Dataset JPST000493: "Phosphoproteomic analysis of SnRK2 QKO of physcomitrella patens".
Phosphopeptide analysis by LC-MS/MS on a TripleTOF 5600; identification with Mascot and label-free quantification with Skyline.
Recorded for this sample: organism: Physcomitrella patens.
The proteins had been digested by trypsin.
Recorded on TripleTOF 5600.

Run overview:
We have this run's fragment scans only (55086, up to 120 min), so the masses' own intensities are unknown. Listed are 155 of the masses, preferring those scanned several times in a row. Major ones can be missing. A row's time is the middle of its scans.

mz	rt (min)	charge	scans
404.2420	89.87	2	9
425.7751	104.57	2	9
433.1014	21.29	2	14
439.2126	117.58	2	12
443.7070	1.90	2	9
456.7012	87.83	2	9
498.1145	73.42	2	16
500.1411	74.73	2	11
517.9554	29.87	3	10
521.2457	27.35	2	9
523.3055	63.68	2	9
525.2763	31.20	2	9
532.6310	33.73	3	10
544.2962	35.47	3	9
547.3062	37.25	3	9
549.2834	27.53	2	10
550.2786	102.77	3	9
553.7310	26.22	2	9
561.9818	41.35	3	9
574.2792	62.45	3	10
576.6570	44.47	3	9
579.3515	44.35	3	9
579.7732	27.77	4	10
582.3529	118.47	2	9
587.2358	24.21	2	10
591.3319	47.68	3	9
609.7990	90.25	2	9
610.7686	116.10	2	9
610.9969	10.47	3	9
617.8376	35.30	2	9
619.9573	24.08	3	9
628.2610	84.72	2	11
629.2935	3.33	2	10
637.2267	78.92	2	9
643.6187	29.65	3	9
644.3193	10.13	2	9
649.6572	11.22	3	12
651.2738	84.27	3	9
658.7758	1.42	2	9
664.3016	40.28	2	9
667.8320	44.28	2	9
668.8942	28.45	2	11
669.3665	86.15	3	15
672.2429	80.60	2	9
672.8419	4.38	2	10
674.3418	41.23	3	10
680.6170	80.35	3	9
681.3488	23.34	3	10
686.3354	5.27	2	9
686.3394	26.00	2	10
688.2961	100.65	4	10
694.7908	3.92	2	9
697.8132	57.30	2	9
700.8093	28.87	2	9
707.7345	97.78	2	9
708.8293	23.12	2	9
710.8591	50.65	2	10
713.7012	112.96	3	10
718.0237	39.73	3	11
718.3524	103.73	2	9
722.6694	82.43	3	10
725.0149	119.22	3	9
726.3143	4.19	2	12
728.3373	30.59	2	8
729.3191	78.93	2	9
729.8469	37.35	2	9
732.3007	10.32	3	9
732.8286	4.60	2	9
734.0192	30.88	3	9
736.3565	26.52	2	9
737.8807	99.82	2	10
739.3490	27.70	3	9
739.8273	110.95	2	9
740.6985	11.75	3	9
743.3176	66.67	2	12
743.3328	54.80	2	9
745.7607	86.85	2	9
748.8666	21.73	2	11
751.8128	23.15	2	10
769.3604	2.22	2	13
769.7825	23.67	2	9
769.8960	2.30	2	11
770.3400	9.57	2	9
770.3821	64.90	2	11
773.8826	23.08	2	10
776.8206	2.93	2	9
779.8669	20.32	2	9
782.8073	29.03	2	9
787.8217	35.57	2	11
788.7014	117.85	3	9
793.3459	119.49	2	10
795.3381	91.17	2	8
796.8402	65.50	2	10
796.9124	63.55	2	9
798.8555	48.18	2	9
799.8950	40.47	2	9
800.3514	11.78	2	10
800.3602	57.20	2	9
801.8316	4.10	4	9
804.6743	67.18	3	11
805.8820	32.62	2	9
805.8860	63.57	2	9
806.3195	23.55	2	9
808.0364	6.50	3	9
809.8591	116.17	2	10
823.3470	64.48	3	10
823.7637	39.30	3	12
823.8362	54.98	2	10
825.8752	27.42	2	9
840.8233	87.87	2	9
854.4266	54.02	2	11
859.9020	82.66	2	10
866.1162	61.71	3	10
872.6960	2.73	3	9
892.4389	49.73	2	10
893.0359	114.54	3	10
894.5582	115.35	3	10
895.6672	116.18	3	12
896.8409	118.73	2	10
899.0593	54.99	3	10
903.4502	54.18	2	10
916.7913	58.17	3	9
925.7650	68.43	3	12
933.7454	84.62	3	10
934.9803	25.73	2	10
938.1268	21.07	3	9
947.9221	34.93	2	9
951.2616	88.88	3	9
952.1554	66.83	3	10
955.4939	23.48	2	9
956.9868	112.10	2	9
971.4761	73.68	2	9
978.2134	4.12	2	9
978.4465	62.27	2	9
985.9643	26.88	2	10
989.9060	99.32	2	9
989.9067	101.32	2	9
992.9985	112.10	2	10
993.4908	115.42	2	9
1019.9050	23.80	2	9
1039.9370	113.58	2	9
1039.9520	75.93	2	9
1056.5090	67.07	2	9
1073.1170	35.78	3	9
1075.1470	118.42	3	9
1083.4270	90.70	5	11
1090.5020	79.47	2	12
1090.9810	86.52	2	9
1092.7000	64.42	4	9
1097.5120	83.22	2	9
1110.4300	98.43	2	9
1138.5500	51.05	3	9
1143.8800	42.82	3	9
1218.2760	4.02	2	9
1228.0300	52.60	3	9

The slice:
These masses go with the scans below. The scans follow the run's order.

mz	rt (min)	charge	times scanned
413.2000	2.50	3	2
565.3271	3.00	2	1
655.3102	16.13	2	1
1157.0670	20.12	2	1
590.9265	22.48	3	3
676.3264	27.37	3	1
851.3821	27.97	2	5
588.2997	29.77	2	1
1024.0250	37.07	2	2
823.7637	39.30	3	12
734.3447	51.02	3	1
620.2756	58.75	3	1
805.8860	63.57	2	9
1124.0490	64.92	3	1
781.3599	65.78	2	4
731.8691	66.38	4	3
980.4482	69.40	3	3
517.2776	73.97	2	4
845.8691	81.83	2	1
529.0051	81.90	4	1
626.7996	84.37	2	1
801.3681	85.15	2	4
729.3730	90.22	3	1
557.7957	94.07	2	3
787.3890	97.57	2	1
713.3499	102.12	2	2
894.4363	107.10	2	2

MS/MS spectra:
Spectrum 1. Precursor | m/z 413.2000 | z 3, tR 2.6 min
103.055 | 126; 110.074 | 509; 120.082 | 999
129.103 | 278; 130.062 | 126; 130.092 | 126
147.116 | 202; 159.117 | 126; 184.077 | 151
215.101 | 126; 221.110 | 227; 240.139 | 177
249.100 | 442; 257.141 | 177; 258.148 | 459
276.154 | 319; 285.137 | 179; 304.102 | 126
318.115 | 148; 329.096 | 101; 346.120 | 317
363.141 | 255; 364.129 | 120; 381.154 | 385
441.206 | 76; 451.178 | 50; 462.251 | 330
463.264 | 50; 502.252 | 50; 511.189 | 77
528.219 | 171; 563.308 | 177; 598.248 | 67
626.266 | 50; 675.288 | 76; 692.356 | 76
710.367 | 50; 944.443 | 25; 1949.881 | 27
Top hit: DQHFFTSVEK (confidence 0.99)
Fragment ions: immonium H 110.074 | immonium F 120.082 | y1-H2O 129.103 | y2-H2O 258.148 | y2 276.154 | b3-H2O 363.141 | b3-NH3 364.129 | b3 381.154 | y4 462.251 | b4-NH3 511.189 | b4 528.219 | y5 563.308 | b5 675.288 | y6-H2O 692.356 | y6 710.367 | b8-H2O 944.443

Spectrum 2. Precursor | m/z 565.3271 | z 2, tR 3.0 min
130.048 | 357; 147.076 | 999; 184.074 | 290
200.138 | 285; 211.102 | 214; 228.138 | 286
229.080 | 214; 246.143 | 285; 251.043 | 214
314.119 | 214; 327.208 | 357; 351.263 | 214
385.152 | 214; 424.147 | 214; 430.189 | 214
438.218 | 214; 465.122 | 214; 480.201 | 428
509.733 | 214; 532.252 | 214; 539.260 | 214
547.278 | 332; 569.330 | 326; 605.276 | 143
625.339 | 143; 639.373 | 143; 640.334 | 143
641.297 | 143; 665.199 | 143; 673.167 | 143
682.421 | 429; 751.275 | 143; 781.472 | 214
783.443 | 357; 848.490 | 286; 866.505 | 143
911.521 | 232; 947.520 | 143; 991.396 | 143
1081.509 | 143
Top hit: NLVEILTTVQ (confidence 0.99)
Fragment ions: y1-NH3 130.048 | y1 147.076 | a2 200.138 | b2 228.138 | y2 246.143 | b3 327.208 | b5 569.330 | b6 682.421 | b8-H2O 866.505

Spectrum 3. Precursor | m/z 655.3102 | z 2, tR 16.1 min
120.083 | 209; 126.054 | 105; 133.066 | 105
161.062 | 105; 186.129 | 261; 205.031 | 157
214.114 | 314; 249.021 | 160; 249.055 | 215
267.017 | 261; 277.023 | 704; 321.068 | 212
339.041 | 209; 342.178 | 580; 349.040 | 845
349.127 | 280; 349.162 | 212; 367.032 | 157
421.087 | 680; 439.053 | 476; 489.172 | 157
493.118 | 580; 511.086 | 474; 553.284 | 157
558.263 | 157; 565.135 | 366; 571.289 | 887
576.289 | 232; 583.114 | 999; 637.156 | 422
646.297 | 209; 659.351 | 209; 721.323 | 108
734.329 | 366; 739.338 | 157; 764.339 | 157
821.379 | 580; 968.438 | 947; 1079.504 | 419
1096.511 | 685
Top hit: NVQFSYPSRPD (confidence 0.99)
Fragment ions: immonium F 120.083 | b3 342.178 | b5-H2O 558.263 | y5 571.289 | b5 576.289 | prec-H2O++ 646.297 | b6-H2O 721.323 | b6 739.338 | y7 821.379 | y8 968.438 | y9 1096.511

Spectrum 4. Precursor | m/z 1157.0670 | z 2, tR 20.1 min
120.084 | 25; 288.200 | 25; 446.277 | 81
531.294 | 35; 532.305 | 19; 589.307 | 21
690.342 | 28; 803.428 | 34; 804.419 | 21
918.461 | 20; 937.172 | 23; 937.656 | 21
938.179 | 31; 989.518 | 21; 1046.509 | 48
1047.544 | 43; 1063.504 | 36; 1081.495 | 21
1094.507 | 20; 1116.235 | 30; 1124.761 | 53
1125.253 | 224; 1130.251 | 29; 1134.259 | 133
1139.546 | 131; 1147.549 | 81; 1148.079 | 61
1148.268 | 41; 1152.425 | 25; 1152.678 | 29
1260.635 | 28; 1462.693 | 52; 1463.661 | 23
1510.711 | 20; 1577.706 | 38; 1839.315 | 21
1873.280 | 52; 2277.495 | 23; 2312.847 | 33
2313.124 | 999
Top hit: LLGASFFDSDLTGADLTDADLR (confidence 0.90)
Fragment ions: immonium F 120.084 | y2 288.200 | y6 690.342 | y7 803.428 | y8 918.461 | y10 1046.509 | y11 1147.549 | prec-H2O++ 1148.079 | y12 1260.635 | y14 1462.693 | b15 1510.711 | y15 1577.706 | prec 2313.124

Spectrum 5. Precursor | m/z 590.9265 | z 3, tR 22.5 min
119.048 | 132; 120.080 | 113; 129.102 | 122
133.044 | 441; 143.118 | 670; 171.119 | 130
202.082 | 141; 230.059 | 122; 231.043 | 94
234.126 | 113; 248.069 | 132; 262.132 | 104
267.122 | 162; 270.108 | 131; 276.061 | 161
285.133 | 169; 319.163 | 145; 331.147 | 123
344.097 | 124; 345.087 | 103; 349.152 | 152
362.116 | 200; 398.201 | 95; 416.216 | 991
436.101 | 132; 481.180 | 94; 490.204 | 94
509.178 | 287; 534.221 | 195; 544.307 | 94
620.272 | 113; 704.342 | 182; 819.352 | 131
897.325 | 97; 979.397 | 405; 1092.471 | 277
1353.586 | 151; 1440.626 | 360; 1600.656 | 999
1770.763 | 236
Top hit: GIC(cam)SNFLC(cam)DC(cam)KPGDK (confidence 0.99)
Fragment ions: immonium F 120.080 | y1-H2O 129.102 | immonium C(cam) 133.044 | a2 143.118 | int(SN) 202.082 | int(C(cam)S-H2O) 230.059 | int(C(cam)S) 248.069 | int(PGD) 270.108 | y3 319.163 | b3 331.147 | int(SNF) 349.152 | int(C(cam)SN) 362.116 | y4-H2O 398.201 | y4 416.216 | y8++ 490.204 | int(C(cam)SNF) 509.178 | y13+++ 534.221 | y5 544.307 | y10++ 620.272 | y6 704.342 | y7 819.352 | y8 979.397 | y9 1092.471 | y11 1353.586 | y12 1440.626 | y13 1600.656 | prec 1770.763

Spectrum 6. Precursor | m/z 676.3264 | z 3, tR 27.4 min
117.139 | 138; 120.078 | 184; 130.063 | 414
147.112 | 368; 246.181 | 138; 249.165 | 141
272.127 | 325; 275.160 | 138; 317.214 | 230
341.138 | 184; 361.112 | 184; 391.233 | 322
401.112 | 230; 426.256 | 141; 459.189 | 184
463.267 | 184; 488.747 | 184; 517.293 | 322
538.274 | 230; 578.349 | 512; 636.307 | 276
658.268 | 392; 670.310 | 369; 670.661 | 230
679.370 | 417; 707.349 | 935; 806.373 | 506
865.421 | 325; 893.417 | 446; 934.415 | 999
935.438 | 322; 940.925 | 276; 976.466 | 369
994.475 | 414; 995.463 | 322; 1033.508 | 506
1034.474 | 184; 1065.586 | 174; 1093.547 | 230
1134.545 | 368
Top hit: RYAGSTAWTVQEC(cam)AEAVK (confidence 0.99)
Fragment ions: y1 147.112 | y2 246.181 | y3 317.214 | y5 517.293 | b10-H2O++ 538.274 | b6 636.307 | prec-NH3+++ 670.661 | b7 707.349 | y7 806.373 | b8 893.417 | y8 934.415 | b17++ 940.925 | b9-H2O 976.466 | b9 994.475 | y9 1033.508 | b10 1093.547 | y10 1134.545

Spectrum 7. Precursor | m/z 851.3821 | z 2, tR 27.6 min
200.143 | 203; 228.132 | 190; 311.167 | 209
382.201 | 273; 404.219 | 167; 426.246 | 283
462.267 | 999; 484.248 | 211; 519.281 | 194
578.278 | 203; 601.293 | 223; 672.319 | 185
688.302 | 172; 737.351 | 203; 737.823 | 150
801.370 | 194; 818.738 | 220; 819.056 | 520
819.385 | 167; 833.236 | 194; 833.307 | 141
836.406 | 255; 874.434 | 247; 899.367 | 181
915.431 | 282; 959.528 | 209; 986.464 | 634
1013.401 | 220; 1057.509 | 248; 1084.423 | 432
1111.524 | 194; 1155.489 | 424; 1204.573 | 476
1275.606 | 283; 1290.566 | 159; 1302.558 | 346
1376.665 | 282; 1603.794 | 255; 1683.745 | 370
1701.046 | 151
Top hit: NITAFAANAEQS(ph)ATGR (confidence 0.85); NITAFAANAEQSAT(ph)GR (confidence 0.15)
The peaks do not settle the modification site.
Fragment ions (best match): a2 200.143 | b2 228.132 | b3-H2O 311.167 | y4 404.219 | b6-NH3 601.293 | y14++ 737.823 | y8-H3PO4 801.370 | b9 874.434 | y8 899.367 | y9-H3PO4 915.431 | b10-NH3 986.464 | y9 1013.401 | y11-H3PO4 1057.509 | y10 1084.423 | y11 1155.489 | y12-H3PO4 1204.573 | y13-H3PO4 1275.606 | y12 1302.558 | y14-H3PO4 1376.665

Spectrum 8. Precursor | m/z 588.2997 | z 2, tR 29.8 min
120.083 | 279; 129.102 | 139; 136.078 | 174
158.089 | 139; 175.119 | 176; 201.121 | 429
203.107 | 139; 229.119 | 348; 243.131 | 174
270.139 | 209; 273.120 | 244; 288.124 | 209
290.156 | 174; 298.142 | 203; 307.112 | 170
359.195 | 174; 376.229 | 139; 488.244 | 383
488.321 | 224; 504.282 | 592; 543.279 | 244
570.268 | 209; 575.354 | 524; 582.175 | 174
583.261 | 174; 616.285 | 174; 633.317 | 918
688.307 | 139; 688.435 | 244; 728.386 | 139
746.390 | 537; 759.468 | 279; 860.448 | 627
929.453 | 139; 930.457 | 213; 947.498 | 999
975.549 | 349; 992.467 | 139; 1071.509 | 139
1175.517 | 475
Top hit: DLSNLETIDR (confidence 0.99)
Fragment ions: y1 175.119 | a2 201.121 | b2 229.119 | y2-NH3 273.120 | b3-H2O 298.142 | y4 504.282 | b5 543.279 | y5-NH3 616.285 | y5 633.317 | y6-H2O 728.386 | y6 746.390 | y7 860.448 | y8-H2O 929.453 | y8-NH3 930.457 | y8 947.498

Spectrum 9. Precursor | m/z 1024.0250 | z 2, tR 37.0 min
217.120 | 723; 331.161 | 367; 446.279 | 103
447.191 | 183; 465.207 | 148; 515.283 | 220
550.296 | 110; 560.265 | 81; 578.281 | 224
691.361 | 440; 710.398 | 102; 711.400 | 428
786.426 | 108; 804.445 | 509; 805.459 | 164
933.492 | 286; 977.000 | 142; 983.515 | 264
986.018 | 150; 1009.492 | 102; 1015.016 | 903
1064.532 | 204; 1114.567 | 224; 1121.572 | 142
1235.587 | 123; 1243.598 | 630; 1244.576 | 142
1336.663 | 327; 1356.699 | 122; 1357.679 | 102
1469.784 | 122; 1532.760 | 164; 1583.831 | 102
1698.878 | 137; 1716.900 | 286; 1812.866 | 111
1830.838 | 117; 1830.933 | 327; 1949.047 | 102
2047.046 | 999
Top hit: DYSVILIEMGNTPVALNPT (confidence 0.99)
Fragment ions: y2 217.120 | y3 331.161 | b4-H2O 447.191 | b4 465.207 | y5 515.283 | b5-H2O 560.265 | b5 578.281 | b6 691.361 | y7 711.400 | b7-H2O 786.426 | b7 804.445 | b8 933.492 | y10 983.515 | prec-H2O++ 1015.016 | b9 1064.532 | y11 1114.567 | b10 1121.572 | b11 1235.587 | y12 1243.598 | b12 1336.663 | y13 1356.699 | y14 1469.784 | b14 1532.760 | b16-H2O 1698.878 | b16 1716.900 | b17 1830.933 | prec 2047.046

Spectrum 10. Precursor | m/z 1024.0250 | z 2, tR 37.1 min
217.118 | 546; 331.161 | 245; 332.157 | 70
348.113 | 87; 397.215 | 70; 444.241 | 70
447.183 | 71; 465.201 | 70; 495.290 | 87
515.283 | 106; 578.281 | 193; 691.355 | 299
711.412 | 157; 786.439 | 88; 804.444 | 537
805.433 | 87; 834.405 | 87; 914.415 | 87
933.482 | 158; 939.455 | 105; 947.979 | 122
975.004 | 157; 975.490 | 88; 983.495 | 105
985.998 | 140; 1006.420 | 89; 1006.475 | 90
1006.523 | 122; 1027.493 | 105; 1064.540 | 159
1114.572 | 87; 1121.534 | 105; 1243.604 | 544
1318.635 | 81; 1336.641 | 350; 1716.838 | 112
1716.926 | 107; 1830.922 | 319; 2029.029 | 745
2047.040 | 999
The same precursor as scan 9 and at about the same time. Recurring here: scan 9's b12, b17, y2, y3, y5, y7, y11 and y12.
Top hit: DYSVILIEMGNTPVALNPT (confidence 0.99)
Fragment ions: y2 217.118 | y3 331.161 | b3-H2O 348.113 | y4 444.241 | b4-H2O 447.183 | b4 465.201 | int(PVALN) 495.290 | y5 515.283 | b5 578.281 | b6 691.355 | y7 711.412 | b7-H2O 786.439 | b7 804.444 | b8 933.482 | b9 1064.540 | y11 1114.572 | b10 1121.534 | y12 1243.604 | b12-H2O 1318.635 | b12 1336.641 | b17 1830.922 | prec 2047.040

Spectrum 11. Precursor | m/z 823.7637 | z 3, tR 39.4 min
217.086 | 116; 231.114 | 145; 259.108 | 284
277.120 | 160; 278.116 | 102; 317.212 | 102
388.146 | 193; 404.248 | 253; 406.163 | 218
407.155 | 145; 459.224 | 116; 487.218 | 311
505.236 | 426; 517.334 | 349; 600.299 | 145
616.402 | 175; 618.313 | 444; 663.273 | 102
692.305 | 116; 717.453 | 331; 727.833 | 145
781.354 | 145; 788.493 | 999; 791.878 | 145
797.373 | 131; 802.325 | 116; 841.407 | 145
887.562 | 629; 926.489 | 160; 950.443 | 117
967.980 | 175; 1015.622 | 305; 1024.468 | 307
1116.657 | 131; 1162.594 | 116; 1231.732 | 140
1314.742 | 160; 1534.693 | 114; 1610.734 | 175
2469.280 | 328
Top hit: EFEVIYNELTDTQVATVISAVK (confidence 0.99)
Fragment ions: b2-H2O 259.108 | b2 277.120 | int(YN) 278.116 | b3-H2O 388.146 | y4 404.248 | b3 406.163 | int(YNE) 407.155 | b4-H2O 487.218 | b4 505.236 | y5 517.334 | b5-H2O 600.299 | y6 616.402 | b5 618.313 | y7 717.453 | y8 788.493 | y9 887.562 | y17++ 926.489 | y10 1015.622 | b8 1024.468 | y11 1116.657 | y13-H2O 1314.742 | prec 2469.280

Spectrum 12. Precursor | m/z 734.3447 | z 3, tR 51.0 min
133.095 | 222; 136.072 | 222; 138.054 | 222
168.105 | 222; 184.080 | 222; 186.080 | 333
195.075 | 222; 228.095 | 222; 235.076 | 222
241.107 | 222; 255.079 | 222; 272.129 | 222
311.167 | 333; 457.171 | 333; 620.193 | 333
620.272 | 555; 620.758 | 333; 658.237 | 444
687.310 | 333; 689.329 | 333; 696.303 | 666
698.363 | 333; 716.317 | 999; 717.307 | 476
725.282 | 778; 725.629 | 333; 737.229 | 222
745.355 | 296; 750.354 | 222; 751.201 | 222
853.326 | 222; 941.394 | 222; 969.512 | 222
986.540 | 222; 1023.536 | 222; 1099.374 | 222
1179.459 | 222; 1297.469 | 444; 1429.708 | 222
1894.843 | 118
Top hit: unidentified

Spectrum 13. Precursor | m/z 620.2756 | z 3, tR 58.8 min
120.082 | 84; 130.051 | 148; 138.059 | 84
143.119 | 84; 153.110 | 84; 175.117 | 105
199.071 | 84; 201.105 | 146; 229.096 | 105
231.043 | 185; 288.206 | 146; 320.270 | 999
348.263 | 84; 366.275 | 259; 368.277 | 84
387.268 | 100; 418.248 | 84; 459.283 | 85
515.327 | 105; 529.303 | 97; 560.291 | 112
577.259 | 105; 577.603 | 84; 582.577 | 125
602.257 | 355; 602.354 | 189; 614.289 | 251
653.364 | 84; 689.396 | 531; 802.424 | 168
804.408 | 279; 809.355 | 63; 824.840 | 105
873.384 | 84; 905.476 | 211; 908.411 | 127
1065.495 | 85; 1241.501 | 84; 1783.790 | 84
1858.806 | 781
Top hit: LPMFGC(gsh)TDSSQVLR (confidence 0.50)
Fragment ions: immonium F 120.082 | y1 175.117 | y2 288.206 | y3 387.268 | y4 515.327 | y13+++ 582.577 | y5 602.354 | y6 689.396 | y7 804.408 | y12++ 824.840 | y13++ 873.384 | y8 905.476 | prec 1858.806

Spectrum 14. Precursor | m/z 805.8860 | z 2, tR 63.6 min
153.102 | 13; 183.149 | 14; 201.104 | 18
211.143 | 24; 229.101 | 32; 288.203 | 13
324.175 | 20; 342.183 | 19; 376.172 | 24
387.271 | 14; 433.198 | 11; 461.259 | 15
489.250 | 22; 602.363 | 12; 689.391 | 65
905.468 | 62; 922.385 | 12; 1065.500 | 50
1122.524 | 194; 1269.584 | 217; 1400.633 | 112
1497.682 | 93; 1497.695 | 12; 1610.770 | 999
Top hit: LPMFGC(cam)TDSSQVLR (confidence 0.99)
Fragment ions: a2 183.149 | int(PM-CO) 201.104 | b2 211.143 | int(PM) 229.101 | y2 288.203 | b3-H2O 324.175 | b3 342.183 | int(PMF) 376.172 | y3 387.271 | a4 461.259 | b4 489.250 | y5 602.363 | y6 689.391 | y8 905.468 | b8 922.385 | y9 1065.500 | y10 1122.524 | y11 1269.584 | y12 1400.633 | y13 1497.682 | prec 1610.770

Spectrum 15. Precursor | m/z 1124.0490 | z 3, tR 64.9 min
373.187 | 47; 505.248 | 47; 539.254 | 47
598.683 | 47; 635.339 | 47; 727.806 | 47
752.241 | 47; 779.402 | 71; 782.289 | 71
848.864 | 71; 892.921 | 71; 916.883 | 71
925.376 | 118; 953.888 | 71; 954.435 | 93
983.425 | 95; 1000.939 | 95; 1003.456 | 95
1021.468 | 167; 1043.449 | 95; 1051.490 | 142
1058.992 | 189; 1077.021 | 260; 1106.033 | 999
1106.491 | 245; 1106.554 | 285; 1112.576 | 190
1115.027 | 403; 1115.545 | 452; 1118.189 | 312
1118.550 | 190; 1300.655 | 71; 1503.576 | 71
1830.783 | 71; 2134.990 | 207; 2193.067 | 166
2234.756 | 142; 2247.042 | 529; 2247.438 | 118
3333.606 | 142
Top hit: unidentified

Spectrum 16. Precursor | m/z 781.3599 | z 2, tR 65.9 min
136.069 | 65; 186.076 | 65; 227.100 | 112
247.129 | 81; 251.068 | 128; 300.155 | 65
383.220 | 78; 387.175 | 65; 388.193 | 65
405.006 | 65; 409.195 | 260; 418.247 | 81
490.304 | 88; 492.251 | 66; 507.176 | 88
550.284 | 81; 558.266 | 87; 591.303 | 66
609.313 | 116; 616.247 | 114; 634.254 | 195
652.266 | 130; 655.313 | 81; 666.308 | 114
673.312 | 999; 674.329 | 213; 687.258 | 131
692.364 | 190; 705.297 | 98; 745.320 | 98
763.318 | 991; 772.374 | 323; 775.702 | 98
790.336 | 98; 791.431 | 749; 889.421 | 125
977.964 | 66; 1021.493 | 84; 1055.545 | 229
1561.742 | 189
Top hit: S(ph)LPEPSVVPANGSLD (confidence 0.65); SLPEPS(ph)VVPANGSLD (confidence 0.10)
The peaks do not settle the modification site.
Fragment ions (best match): int(PE) 227.100 | y2 247.129 | b4 507.176 | y7-H2O 655.313 | y7 673.312 | b7-H3PO4 692.364 | y8 772.374 | b7 790.336 | b8-H3PO4 791.431 | b8 889.421 | y11 1055.545

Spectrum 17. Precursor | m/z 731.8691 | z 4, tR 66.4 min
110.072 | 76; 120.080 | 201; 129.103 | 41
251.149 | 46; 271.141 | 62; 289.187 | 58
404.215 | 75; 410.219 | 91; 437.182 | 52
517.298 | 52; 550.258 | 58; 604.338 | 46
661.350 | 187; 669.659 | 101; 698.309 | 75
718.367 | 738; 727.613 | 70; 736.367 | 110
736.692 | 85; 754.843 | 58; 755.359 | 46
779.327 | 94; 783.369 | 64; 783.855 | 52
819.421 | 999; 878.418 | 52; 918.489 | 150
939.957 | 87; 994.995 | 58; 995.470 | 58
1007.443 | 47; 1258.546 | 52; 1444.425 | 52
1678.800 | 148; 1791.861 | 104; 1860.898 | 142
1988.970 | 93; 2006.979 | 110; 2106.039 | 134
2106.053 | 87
Top hit: SPDHLNDVENHHLGILSQVTGGSLDAAK (confidence 0.99)
Fragment ions: immonium H 110.072 | y1-H2O 129.103 | int(HL) 251.149 | y3 289.187 | y4 404.215 | y9++ 410.219 | b4 437.182 | y5 517.298 | b5 550.258 | y6 604.338 | y7 661.350 | b18+++ 669.659 | b12++ 698.309 | y8 718.367 | prec-NH3++++ 727.613 | b20+++ 736.367 | b13++ 754.843 | b21+++ 755.359 | b7 779.327 | b14++ 783.369 | y9 819.421 | b8 878.418 | y10 918.489 | b17++ 939.957 | b18-H2O++ 994.995 | b18-NH3++ 995.470 | b9 1007.443 | b11 1258.546 | b15 1678.800 | b16 1791.861 | b17-H2O 1860.898 | b18-H2O 1988.970 | b18 2006.979 | b19 2106.039

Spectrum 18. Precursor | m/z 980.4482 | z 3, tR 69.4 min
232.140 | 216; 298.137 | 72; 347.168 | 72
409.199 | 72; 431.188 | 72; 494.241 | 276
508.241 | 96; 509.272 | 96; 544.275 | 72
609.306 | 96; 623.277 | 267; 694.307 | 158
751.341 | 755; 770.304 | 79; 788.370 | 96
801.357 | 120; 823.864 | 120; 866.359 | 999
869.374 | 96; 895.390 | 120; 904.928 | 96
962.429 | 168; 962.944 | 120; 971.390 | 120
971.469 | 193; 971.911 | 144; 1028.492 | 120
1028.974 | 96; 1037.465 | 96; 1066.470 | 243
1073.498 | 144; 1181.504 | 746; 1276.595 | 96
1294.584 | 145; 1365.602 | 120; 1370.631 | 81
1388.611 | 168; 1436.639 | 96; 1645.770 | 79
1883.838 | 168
Top hit: GFGFVTYSDVSEVDAAIDSLDGAEFDGR (confidence 0.99)
Fragment ions: y2 232.140 | y3 347.168 | y4 494.241 | b6 609.306 | y5 623.277 | y6 694.307 | y7 751.341 | y8 866.359 | y9-NH3 962.429 | y10 1066.470 | b10 1073.498 | y11 1181.504 | y12-H2O 1276.595 | y12 1294.584 | y13 1365.602 | b13-H2O 1370.631 | b13 1388.611 | y14 1436.639 | b16 1645.770

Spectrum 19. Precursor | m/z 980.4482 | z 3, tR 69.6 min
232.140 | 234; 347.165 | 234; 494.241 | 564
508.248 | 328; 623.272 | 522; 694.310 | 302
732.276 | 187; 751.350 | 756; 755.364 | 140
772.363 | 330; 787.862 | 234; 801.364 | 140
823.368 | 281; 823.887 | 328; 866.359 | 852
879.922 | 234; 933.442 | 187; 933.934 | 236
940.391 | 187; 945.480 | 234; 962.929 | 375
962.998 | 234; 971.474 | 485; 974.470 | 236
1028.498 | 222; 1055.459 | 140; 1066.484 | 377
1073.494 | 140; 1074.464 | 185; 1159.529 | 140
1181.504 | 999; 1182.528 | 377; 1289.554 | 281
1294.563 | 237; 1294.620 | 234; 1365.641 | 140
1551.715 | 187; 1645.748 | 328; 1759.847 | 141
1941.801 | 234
The same precursor as scan 18 and at about the same time. The peaks in common include that scan's y3, y4, y5, y6, y7, y8, y10 and y11.
Top hit: GFGFVTYSDVSEVDAAIDSLDGAEFDGR (confidence 0.99)
Fragment ions: y2 232.140 | y3 347.165 | y4 494.241 | b5 508.248 | y5 623.272 | y6 694.310 | y7 751.350 | b7 772.363 | y8 866.359 | y18++ 933.934 | y10 1066.484 | b10 1073.494 | y11 1181.504 | b12 1289.554 | y13 1365.641 | y15 1551.715 | b16 1645.748

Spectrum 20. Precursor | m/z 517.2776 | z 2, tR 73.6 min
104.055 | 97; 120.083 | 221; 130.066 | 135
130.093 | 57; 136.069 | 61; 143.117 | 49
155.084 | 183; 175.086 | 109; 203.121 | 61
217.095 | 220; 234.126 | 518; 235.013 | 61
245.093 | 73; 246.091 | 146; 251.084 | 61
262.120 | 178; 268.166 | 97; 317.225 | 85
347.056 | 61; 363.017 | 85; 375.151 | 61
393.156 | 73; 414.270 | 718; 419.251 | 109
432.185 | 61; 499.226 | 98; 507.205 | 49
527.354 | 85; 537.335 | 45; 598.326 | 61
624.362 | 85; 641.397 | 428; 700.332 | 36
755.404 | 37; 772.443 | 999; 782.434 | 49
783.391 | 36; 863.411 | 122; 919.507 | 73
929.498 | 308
Top hit: NFMNLPGIK (confidence 0.99)
Fragment ions: immonium M 104.055 | immonium F 120.083 | a2 234.126 | b2-NH3 245.093 | int(MN) 246.091 | b2 262.120 | int(LPG) 268.166 | b3-H2O 375.151 | b3 393.156 | y4 414.270 | b4 507.205 | y5 527.354 | y6-NH3 624.362 | y6 641.397 | y7-NH3 755.404 | y7 772.443 | y8 919.507

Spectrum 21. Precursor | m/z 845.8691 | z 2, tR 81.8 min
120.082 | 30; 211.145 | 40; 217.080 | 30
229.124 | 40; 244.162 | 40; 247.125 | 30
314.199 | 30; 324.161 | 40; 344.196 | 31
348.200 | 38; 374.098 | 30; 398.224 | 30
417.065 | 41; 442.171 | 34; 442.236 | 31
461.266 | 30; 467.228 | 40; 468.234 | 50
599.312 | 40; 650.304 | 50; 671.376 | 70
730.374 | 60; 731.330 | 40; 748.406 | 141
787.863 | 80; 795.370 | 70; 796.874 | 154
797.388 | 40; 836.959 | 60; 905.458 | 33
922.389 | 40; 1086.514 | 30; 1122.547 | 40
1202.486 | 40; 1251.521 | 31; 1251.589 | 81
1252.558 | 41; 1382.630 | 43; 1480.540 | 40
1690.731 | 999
Top hit: LPMFGC(cam)TDSS(ph)QVLR (confidence 0.45); LPMFGC(cam)TDS(ph)SQVLR (confidence 0.40)
The peaks do not settle the modification site.
Fragment ions (best match): immonium F 120.082 | b2 211.145 | y6-H3PO4 671.376 | prec-H3PO4++ 796.874 | b8 922.389 | y10 1202.486 | y11-H3PO4 1251.589 | y12-H3PO4 1382.630 | prec 1690.731

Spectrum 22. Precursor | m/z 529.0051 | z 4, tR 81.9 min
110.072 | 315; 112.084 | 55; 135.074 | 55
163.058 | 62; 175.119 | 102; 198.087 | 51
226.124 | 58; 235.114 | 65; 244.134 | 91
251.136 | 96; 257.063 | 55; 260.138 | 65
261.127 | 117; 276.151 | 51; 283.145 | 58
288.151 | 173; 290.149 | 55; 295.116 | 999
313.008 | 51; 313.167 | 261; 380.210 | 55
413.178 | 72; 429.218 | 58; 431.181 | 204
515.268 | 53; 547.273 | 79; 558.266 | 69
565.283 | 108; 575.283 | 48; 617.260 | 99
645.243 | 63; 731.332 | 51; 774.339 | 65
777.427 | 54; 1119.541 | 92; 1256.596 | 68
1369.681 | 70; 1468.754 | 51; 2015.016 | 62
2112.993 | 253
Top hit: RSS(ph)PHVIHGSALTDERDR (confidence 0.70); RS(ph)SPHVIHGSALTDERDR (confidence 0.20)
The peaks do not settle the modification site.
Fragment ions (best match): immonium H 110.072 | y1 175.119 | y4++ 288.151 | y2 290.149 | b3-H3PO4 313.167 | b7-H3PO4++ 380.210 | y3-NH3 429.218 | b5-H3PO4 547.273 | y4-NH3 558.266 | y4 575.283 | a5 617.260 | b5 645.243 | y6-NH3 774.339 | y10 1119.541 | y11 1256.596 | y12 1369.681 | y13 1468.754 | prec 2112.993

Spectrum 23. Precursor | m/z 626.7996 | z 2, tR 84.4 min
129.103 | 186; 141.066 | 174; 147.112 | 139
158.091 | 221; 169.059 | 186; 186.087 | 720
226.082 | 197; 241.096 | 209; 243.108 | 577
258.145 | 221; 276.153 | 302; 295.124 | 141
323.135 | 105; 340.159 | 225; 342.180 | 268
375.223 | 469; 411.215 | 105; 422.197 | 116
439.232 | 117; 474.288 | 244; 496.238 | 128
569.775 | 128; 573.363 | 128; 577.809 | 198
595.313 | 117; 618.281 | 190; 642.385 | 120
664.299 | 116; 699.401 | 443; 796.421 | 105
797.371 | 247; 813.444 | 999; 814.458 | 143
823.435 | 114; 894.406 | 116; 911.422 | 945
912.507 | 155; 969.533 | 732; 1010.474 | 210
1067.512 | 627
Top hit: NAGVNGS(ph)VVVEK (confidence 0.99)
Fragment ions: y1-H2O 129.103 | y1 147.112 | a2 158.091 | b2-NH3 169.059 | b2 186.087 | b3-NH3 226.082 | b3 243.108 | y2-H2O 258.145 | y2 276.153 | b4 342.180 | y3 375.223 | y4 474.288 | y11++ 569.775 | y5 573.363 | prec-H3PO4++ 577.809 | prec-NH3++ 618.281 | y6-H3PO4 642.385 | y7-H3PO4 699.401 | y7 797.371 | y8-H3PO4 813.444 | y8-NH3 894.406 | y8 911.422 | y9-H3PO4 912.507 | y10-H3PO4 969.533 | y9 1010.474 | y10 1067.512

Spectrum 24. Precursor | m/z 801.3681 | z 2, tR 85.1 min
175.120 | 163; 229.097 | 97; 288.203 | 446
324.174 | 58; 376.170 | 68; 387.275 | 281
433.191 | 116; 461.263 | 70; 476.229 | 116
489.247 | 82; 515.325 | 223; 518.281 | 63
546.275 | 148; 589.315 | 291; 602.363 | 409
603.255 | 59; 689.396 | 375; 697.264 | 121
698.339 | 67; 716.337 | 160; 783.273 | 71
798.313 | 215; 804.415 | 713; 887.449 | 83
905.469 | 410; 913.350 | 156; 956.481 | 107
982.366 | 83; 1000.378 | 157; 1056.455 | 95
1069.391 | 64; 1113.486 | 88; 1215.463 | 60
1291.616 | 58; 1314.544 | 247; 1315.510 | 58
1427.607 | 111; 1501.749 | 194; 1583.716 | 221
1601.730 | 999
Compared with scan 14, this peptide measures about 9.04 Da lighter. Shared peaks include scan 14's b4, y2, y3, y5, y6 and y8. Shifted by that mass: scan 14's b8 to 913.350, y9 to 1056.455, y10 to 1113.486.
Top hit: LPMFGC(triox)TDSSQVLR (confidence 0.90)
Fragment ions: y1 175.120 | y2 288.203 | b3-H2O 324.174 | int(PMF) 376.170 | y3 387.275 | int(PMFG) 433.191 | b4 489.247 | y4 515.325 | a5 518.281 | b5 546.275 | y5 602.363 | y6 689.396 | b6 697.264 | b7 798.313 | y7 804.415 | y8-H2O 887.449 | y8 905.469 | b8 913.350 | b9-H2O 982.366 | b9 1000.378 | y9 1056.455 | b10-H2O 1069.391 | y10 1113.486 | b11 1215.463 | b12 1314.544 | b13 1427.607 | prec 1601.730

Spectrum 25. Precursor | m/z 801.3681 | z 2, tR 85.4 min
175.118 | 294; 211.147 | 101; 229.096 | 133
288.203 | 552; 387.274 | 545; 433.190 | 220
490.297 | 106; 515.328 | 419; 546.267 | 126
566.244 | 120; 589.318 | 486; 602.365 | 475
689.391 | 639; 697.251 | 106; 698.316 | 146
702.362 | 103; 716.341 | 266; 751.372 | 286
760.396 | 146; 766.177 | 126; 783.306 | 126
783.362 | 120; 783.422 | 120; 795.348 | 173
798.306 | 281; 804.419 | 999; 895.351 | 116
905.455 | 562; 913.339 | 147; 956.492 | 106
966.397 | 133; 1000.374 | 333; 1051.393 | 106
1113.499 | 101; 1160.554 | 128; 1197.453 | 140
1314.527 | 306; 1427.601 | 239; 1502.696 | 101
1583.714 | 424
Same precursor as scan 24 and at about the same time. The peaks in common include scan 24's y2, y3, y4, y5, y6, y7, y8 and y10.
Top hit: LPMFGC(triox)TDSSQVLR (confidence 0.90)
Fragment ions: y1 175.118 | b2 211.147 | y2 288.203 | y3 387.274 | int(PMFG) 433.190 | y4 515.328 | b5 546.267 | y5 602.365 | y6 689.391 | b7 798.306 | y7 804.419 | y8 905.455 | b8 913.339 | b9 1000.374 | y10 1113.499 | b11-H2O 1197.453 | b12 1314.527 | b13 1427.601

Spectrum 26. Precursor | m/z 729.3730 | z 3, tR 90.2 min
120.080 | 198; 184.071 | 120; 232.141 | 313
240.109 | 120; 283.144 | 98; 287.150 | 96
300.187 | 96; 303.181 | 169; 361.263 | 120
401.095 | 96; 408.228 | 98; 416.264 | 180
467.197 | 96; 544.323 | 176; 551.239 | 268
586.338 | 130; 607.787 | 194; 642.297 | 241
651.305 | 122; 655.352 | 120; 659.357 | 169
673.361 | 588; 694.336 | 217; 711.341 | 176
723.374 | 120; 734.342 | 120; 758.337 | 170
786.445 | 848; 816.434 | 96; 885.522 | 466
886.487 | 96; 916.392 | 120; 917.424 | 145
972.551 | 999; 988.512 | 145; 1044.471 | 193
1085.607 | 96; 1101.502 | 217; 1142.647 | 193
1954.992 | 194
Top hit: M(ox)M(ox)LAHAASAQGISVIEQIAGR (confidence 0.99)
Fragment ions: y2 232.141 | y3 303.181 | y4 416.264 | y5 544.323 | b11++ 551.239 | b12++ 607.787 | b13-H2O++ 642.297 | b13++ 651.305 | y6-H2O 655.352 | y6 673.361 | b7-CH4SO 694.336 | prec-H2O+++ 723.374 | b7 758.337 | y7 786.445 | y8 885.522 | b9 916.392 | y9 972.551 | b10 1044.471 | b11 1101.502 | y11 1142.647 | b19 1954.992

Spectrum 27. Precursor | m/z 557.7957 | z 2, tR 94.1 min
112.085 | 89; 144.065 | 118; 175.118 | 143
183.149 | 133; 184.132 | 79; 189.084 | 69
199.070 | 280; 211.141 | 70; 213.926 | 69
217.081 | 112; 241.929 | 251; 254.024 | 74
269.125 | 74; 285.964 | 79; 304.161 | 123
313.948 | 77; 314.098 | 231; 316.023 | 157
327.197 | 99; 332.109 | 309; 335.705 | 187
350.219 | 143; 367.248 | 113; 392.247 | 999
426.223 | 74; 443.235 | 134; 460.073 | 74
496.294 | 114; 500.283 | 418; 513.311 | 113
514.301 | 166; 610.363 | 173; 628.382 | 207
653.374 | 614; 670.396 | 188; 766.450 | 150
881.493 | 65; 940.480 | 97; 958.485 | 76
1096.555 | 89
Top hit: DTDLPLRER (confidence 0.99)
Fragment ions: y1 175.118 | a2 189.084 | b2-H2O 199.070 | b2 217.081 | y2 304.161 | b3-H2O 314.098 | y5-NH3++ 327.197 | b3 332.109 | y5++ 335.705 | y6++ 392.247 | y3-NH3 443.235 | y8++ 500.283 | y5-NH3 653.374 | y5 670.396 | y6-NH3 766.450 | y7-NH3 881.493 | b8 940.480

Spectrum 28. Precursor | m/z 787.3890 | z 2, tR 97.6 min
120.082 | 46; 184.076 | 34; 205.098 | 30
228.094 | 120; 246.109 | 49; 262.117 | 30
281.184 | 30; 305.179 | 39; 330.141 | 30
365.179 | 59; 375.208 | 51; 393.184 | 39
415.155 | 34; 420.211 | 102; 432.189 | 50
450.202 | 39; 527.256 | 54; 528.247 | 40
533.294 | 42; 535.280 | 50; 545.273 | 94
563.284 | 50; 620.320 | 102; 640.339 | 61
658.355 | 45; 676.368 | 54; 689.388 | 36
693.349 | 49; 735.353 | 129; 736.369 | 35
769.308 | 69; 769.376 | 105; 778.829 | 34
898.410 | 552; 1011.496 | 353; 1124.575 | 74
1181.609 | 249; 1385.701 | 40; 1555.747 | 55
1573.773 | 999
Top hit: STGFGLIYDSIDSAK (confidence 0.99)
Fragment ions: immonium F 120.082 | int(GF) 205.098 | b3-H2O 228.094 | b3 246.109 | int(GFG) 262.117 | y3 305.179 | b4 393.184 | y4 420.211 | b5-H2O 432.189 | b5 450.202 | y5 533.294 | b6-H2O 545.273 | b6 563.284 | y6 620.320 | b7-H2O 658.355 | b7 676.368 | y13++ 693.349 | y7 735.353 | y8 898.410 | y9 1011.496 | y10 1124.575 | y11 1181.609 | y13 1385.701 | prec 1573.773

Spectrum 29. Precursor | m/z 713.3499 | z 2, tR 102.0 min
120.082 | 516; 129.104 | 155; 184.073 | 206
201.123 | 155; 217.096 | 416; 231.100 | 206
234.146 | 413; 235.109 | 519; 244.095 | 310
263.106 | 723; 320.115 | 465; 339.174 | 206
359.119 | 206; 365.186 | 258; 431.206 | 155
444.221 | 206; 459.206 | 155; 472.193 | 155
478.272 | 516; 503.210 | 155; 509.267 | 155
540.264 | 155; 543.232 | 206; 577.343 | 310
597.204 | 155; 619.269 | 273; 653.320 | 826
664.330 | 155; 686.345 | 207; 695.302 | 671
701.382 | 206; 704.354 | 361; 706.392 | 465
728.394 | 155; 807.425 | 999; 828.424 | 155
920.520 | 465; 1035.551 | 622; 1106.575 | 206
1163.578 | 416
Top hit: FDGADLTEVIMSK (confidence 0.99)
Fragment ions: immonium F 120.082 | y1-H2O 129.104 | int(TE) 231.100 | y2 234.146 | a2 235.109 | int(DGA) 244.095 | b2 263.106 | int(DGAD) 359.119 | y3 365.186 | y4 478.272 | y9-H2O++ 509.267 | y5 577.343 | b6 619.269 | prec-H2O++ 704.354 | y6 706.392 | y7 807.425 | y8 920.520 | y9 1035.551 | y10 1106.575 | y11 1163.578

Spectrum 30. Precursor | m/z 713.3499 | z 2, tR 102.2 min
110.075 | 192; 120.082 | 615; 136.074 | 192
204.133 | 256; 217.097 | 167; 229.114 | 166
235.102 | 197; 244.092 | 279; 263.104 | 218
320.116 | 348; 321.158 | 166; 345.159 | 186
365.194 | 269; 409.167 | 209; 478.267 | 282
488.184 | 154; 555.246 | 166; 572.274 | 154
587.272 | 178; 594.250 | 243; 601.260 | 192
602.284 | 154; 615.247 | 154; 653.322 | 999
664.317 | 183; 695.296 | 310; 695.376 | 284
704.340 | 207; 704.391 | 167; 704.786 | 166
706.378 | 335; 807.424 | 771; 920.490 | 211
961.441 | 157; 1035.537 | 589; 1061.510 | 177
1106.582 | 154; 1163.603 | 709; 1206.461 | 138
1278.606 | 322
Same precursor as scan 29 and at about the same time. The peaks in common include scan 29's b2, y4, y6, y7, y9, y10 and y11.
Top hit: FDGADLTEVIMSK (confidence 0.99)
Fragment ions: immonium F 120.082 | int(DGA) 244.092 | b2 263.104 | y4 478.267 | b6-H2O 601.260 | prec-H2O++ 704.340 | y6 706.378 | y7 807.424 | y9 1035.537 | b10 1061.510 | y10 1106.582 | y11 1163.603 | y12 1278.606

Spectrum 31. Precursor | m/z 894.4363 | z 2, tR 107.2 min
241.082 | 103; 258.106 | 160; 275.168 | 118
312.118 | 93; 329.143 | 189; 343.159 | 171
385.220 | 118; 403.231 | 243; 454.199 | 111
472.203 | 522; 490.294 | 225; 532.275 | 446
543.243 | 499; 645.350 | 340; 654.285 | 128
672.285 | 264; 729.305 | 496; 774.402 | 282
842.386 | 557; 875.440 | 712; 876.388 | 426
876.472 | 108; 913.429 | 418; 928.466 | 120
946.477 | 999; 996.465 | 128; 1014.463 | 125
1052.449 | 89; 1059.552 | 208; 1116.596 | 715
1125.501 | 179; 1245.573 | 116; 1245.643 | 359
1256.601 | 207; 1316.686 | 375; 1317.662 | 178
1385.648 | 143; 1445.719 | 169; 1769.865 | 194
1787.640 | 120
Top hit: (ac)-TAQEAEGLATELEQQK (confidence 0.99)
Fragment ions: y2 275.168 | int(AQE) 329.143 | b3 343.159 | y3-H2O 385.220 | y3 403.231 | b4-H2O 454.199 | b4 472.203 | y4 532.275 | b5 543.243 | y5 645.350 | b6-H2O 654.285 | b6 672.285 | b7 729.305 | y6 774.402 | b8 842.386 | y7 875.440 | b9 913.429 | y8-H2O 928.466 | y8 946.477 | b10-H2O 996.465 | b10 1014.463 | y9 1059.552 | y10 1116.596 | b11-H2O 1125.501 | y11 1245.643 | b12 1256.601 | y12 1316.686 | b13 1385.648 | y13 1445.719

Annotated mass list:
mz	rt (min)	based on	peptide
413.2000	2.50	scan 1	DQHFFTSVEK
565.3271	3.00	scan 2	NLVEILTTVQ
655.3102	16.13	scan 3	NVQFSYPSRPD
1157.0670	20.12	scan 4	LLGASFFDSDLTGADLTDADLR
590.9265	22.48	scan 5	GIC(cam)SNFLC(cam)DC(cam)KPGDK
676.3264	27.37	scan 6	RYAGSTAWTVQEC(cam)AEAVK
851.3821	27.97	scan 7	NITAFAANAEQS(ph)ATGR (site uncertain)
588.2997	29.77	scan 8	DLSNLETIDR
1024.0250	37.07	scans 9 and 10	DYSVILIEMGNTPVALNPT
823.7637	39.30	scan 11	EFEVIYNELTDTQVATVISAVK
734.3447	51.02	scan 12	no label
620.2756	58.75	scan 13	LPMFGC(gsh)TDSSQVLR (uncertain)
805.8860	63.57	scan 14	LPMFGC(cam)TDSSQVLR
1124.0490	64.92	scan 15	no label
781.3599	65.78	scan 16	S(ph)LPEPSVVPANGSLD (uncertain)
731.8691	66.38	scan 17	SPDHLNDVENHHLGILSQVTGGSLDAAK
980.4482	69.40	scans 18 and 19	GFGFVTYSDVSEVDAAIDSLDGAEFDGR
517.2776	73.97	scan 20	NFMNLPGIK
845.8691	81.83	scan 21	LPMFGC(cam)TDSS(ph)QVLR (site uncertain)
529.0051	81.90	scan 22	RSS(ph)PHVIHGSALTDERDR (site uncertain)
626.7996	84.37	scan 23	NAGVNGS(ph)VVVEK
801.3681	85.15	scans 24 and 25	LPMFGC(triox)TDSSQVLR
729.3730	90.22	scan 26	M(ox)M(ox)LAHAASAQGISVIEQIAGR
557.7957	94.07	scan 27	DTDLPLRER
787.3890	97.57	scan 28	STGFGLIYDSIDSAK
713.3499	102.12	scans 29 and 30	FDGADLTEVIMSK
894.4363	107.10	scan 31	(ac)-TAQEAEGLATELEQQK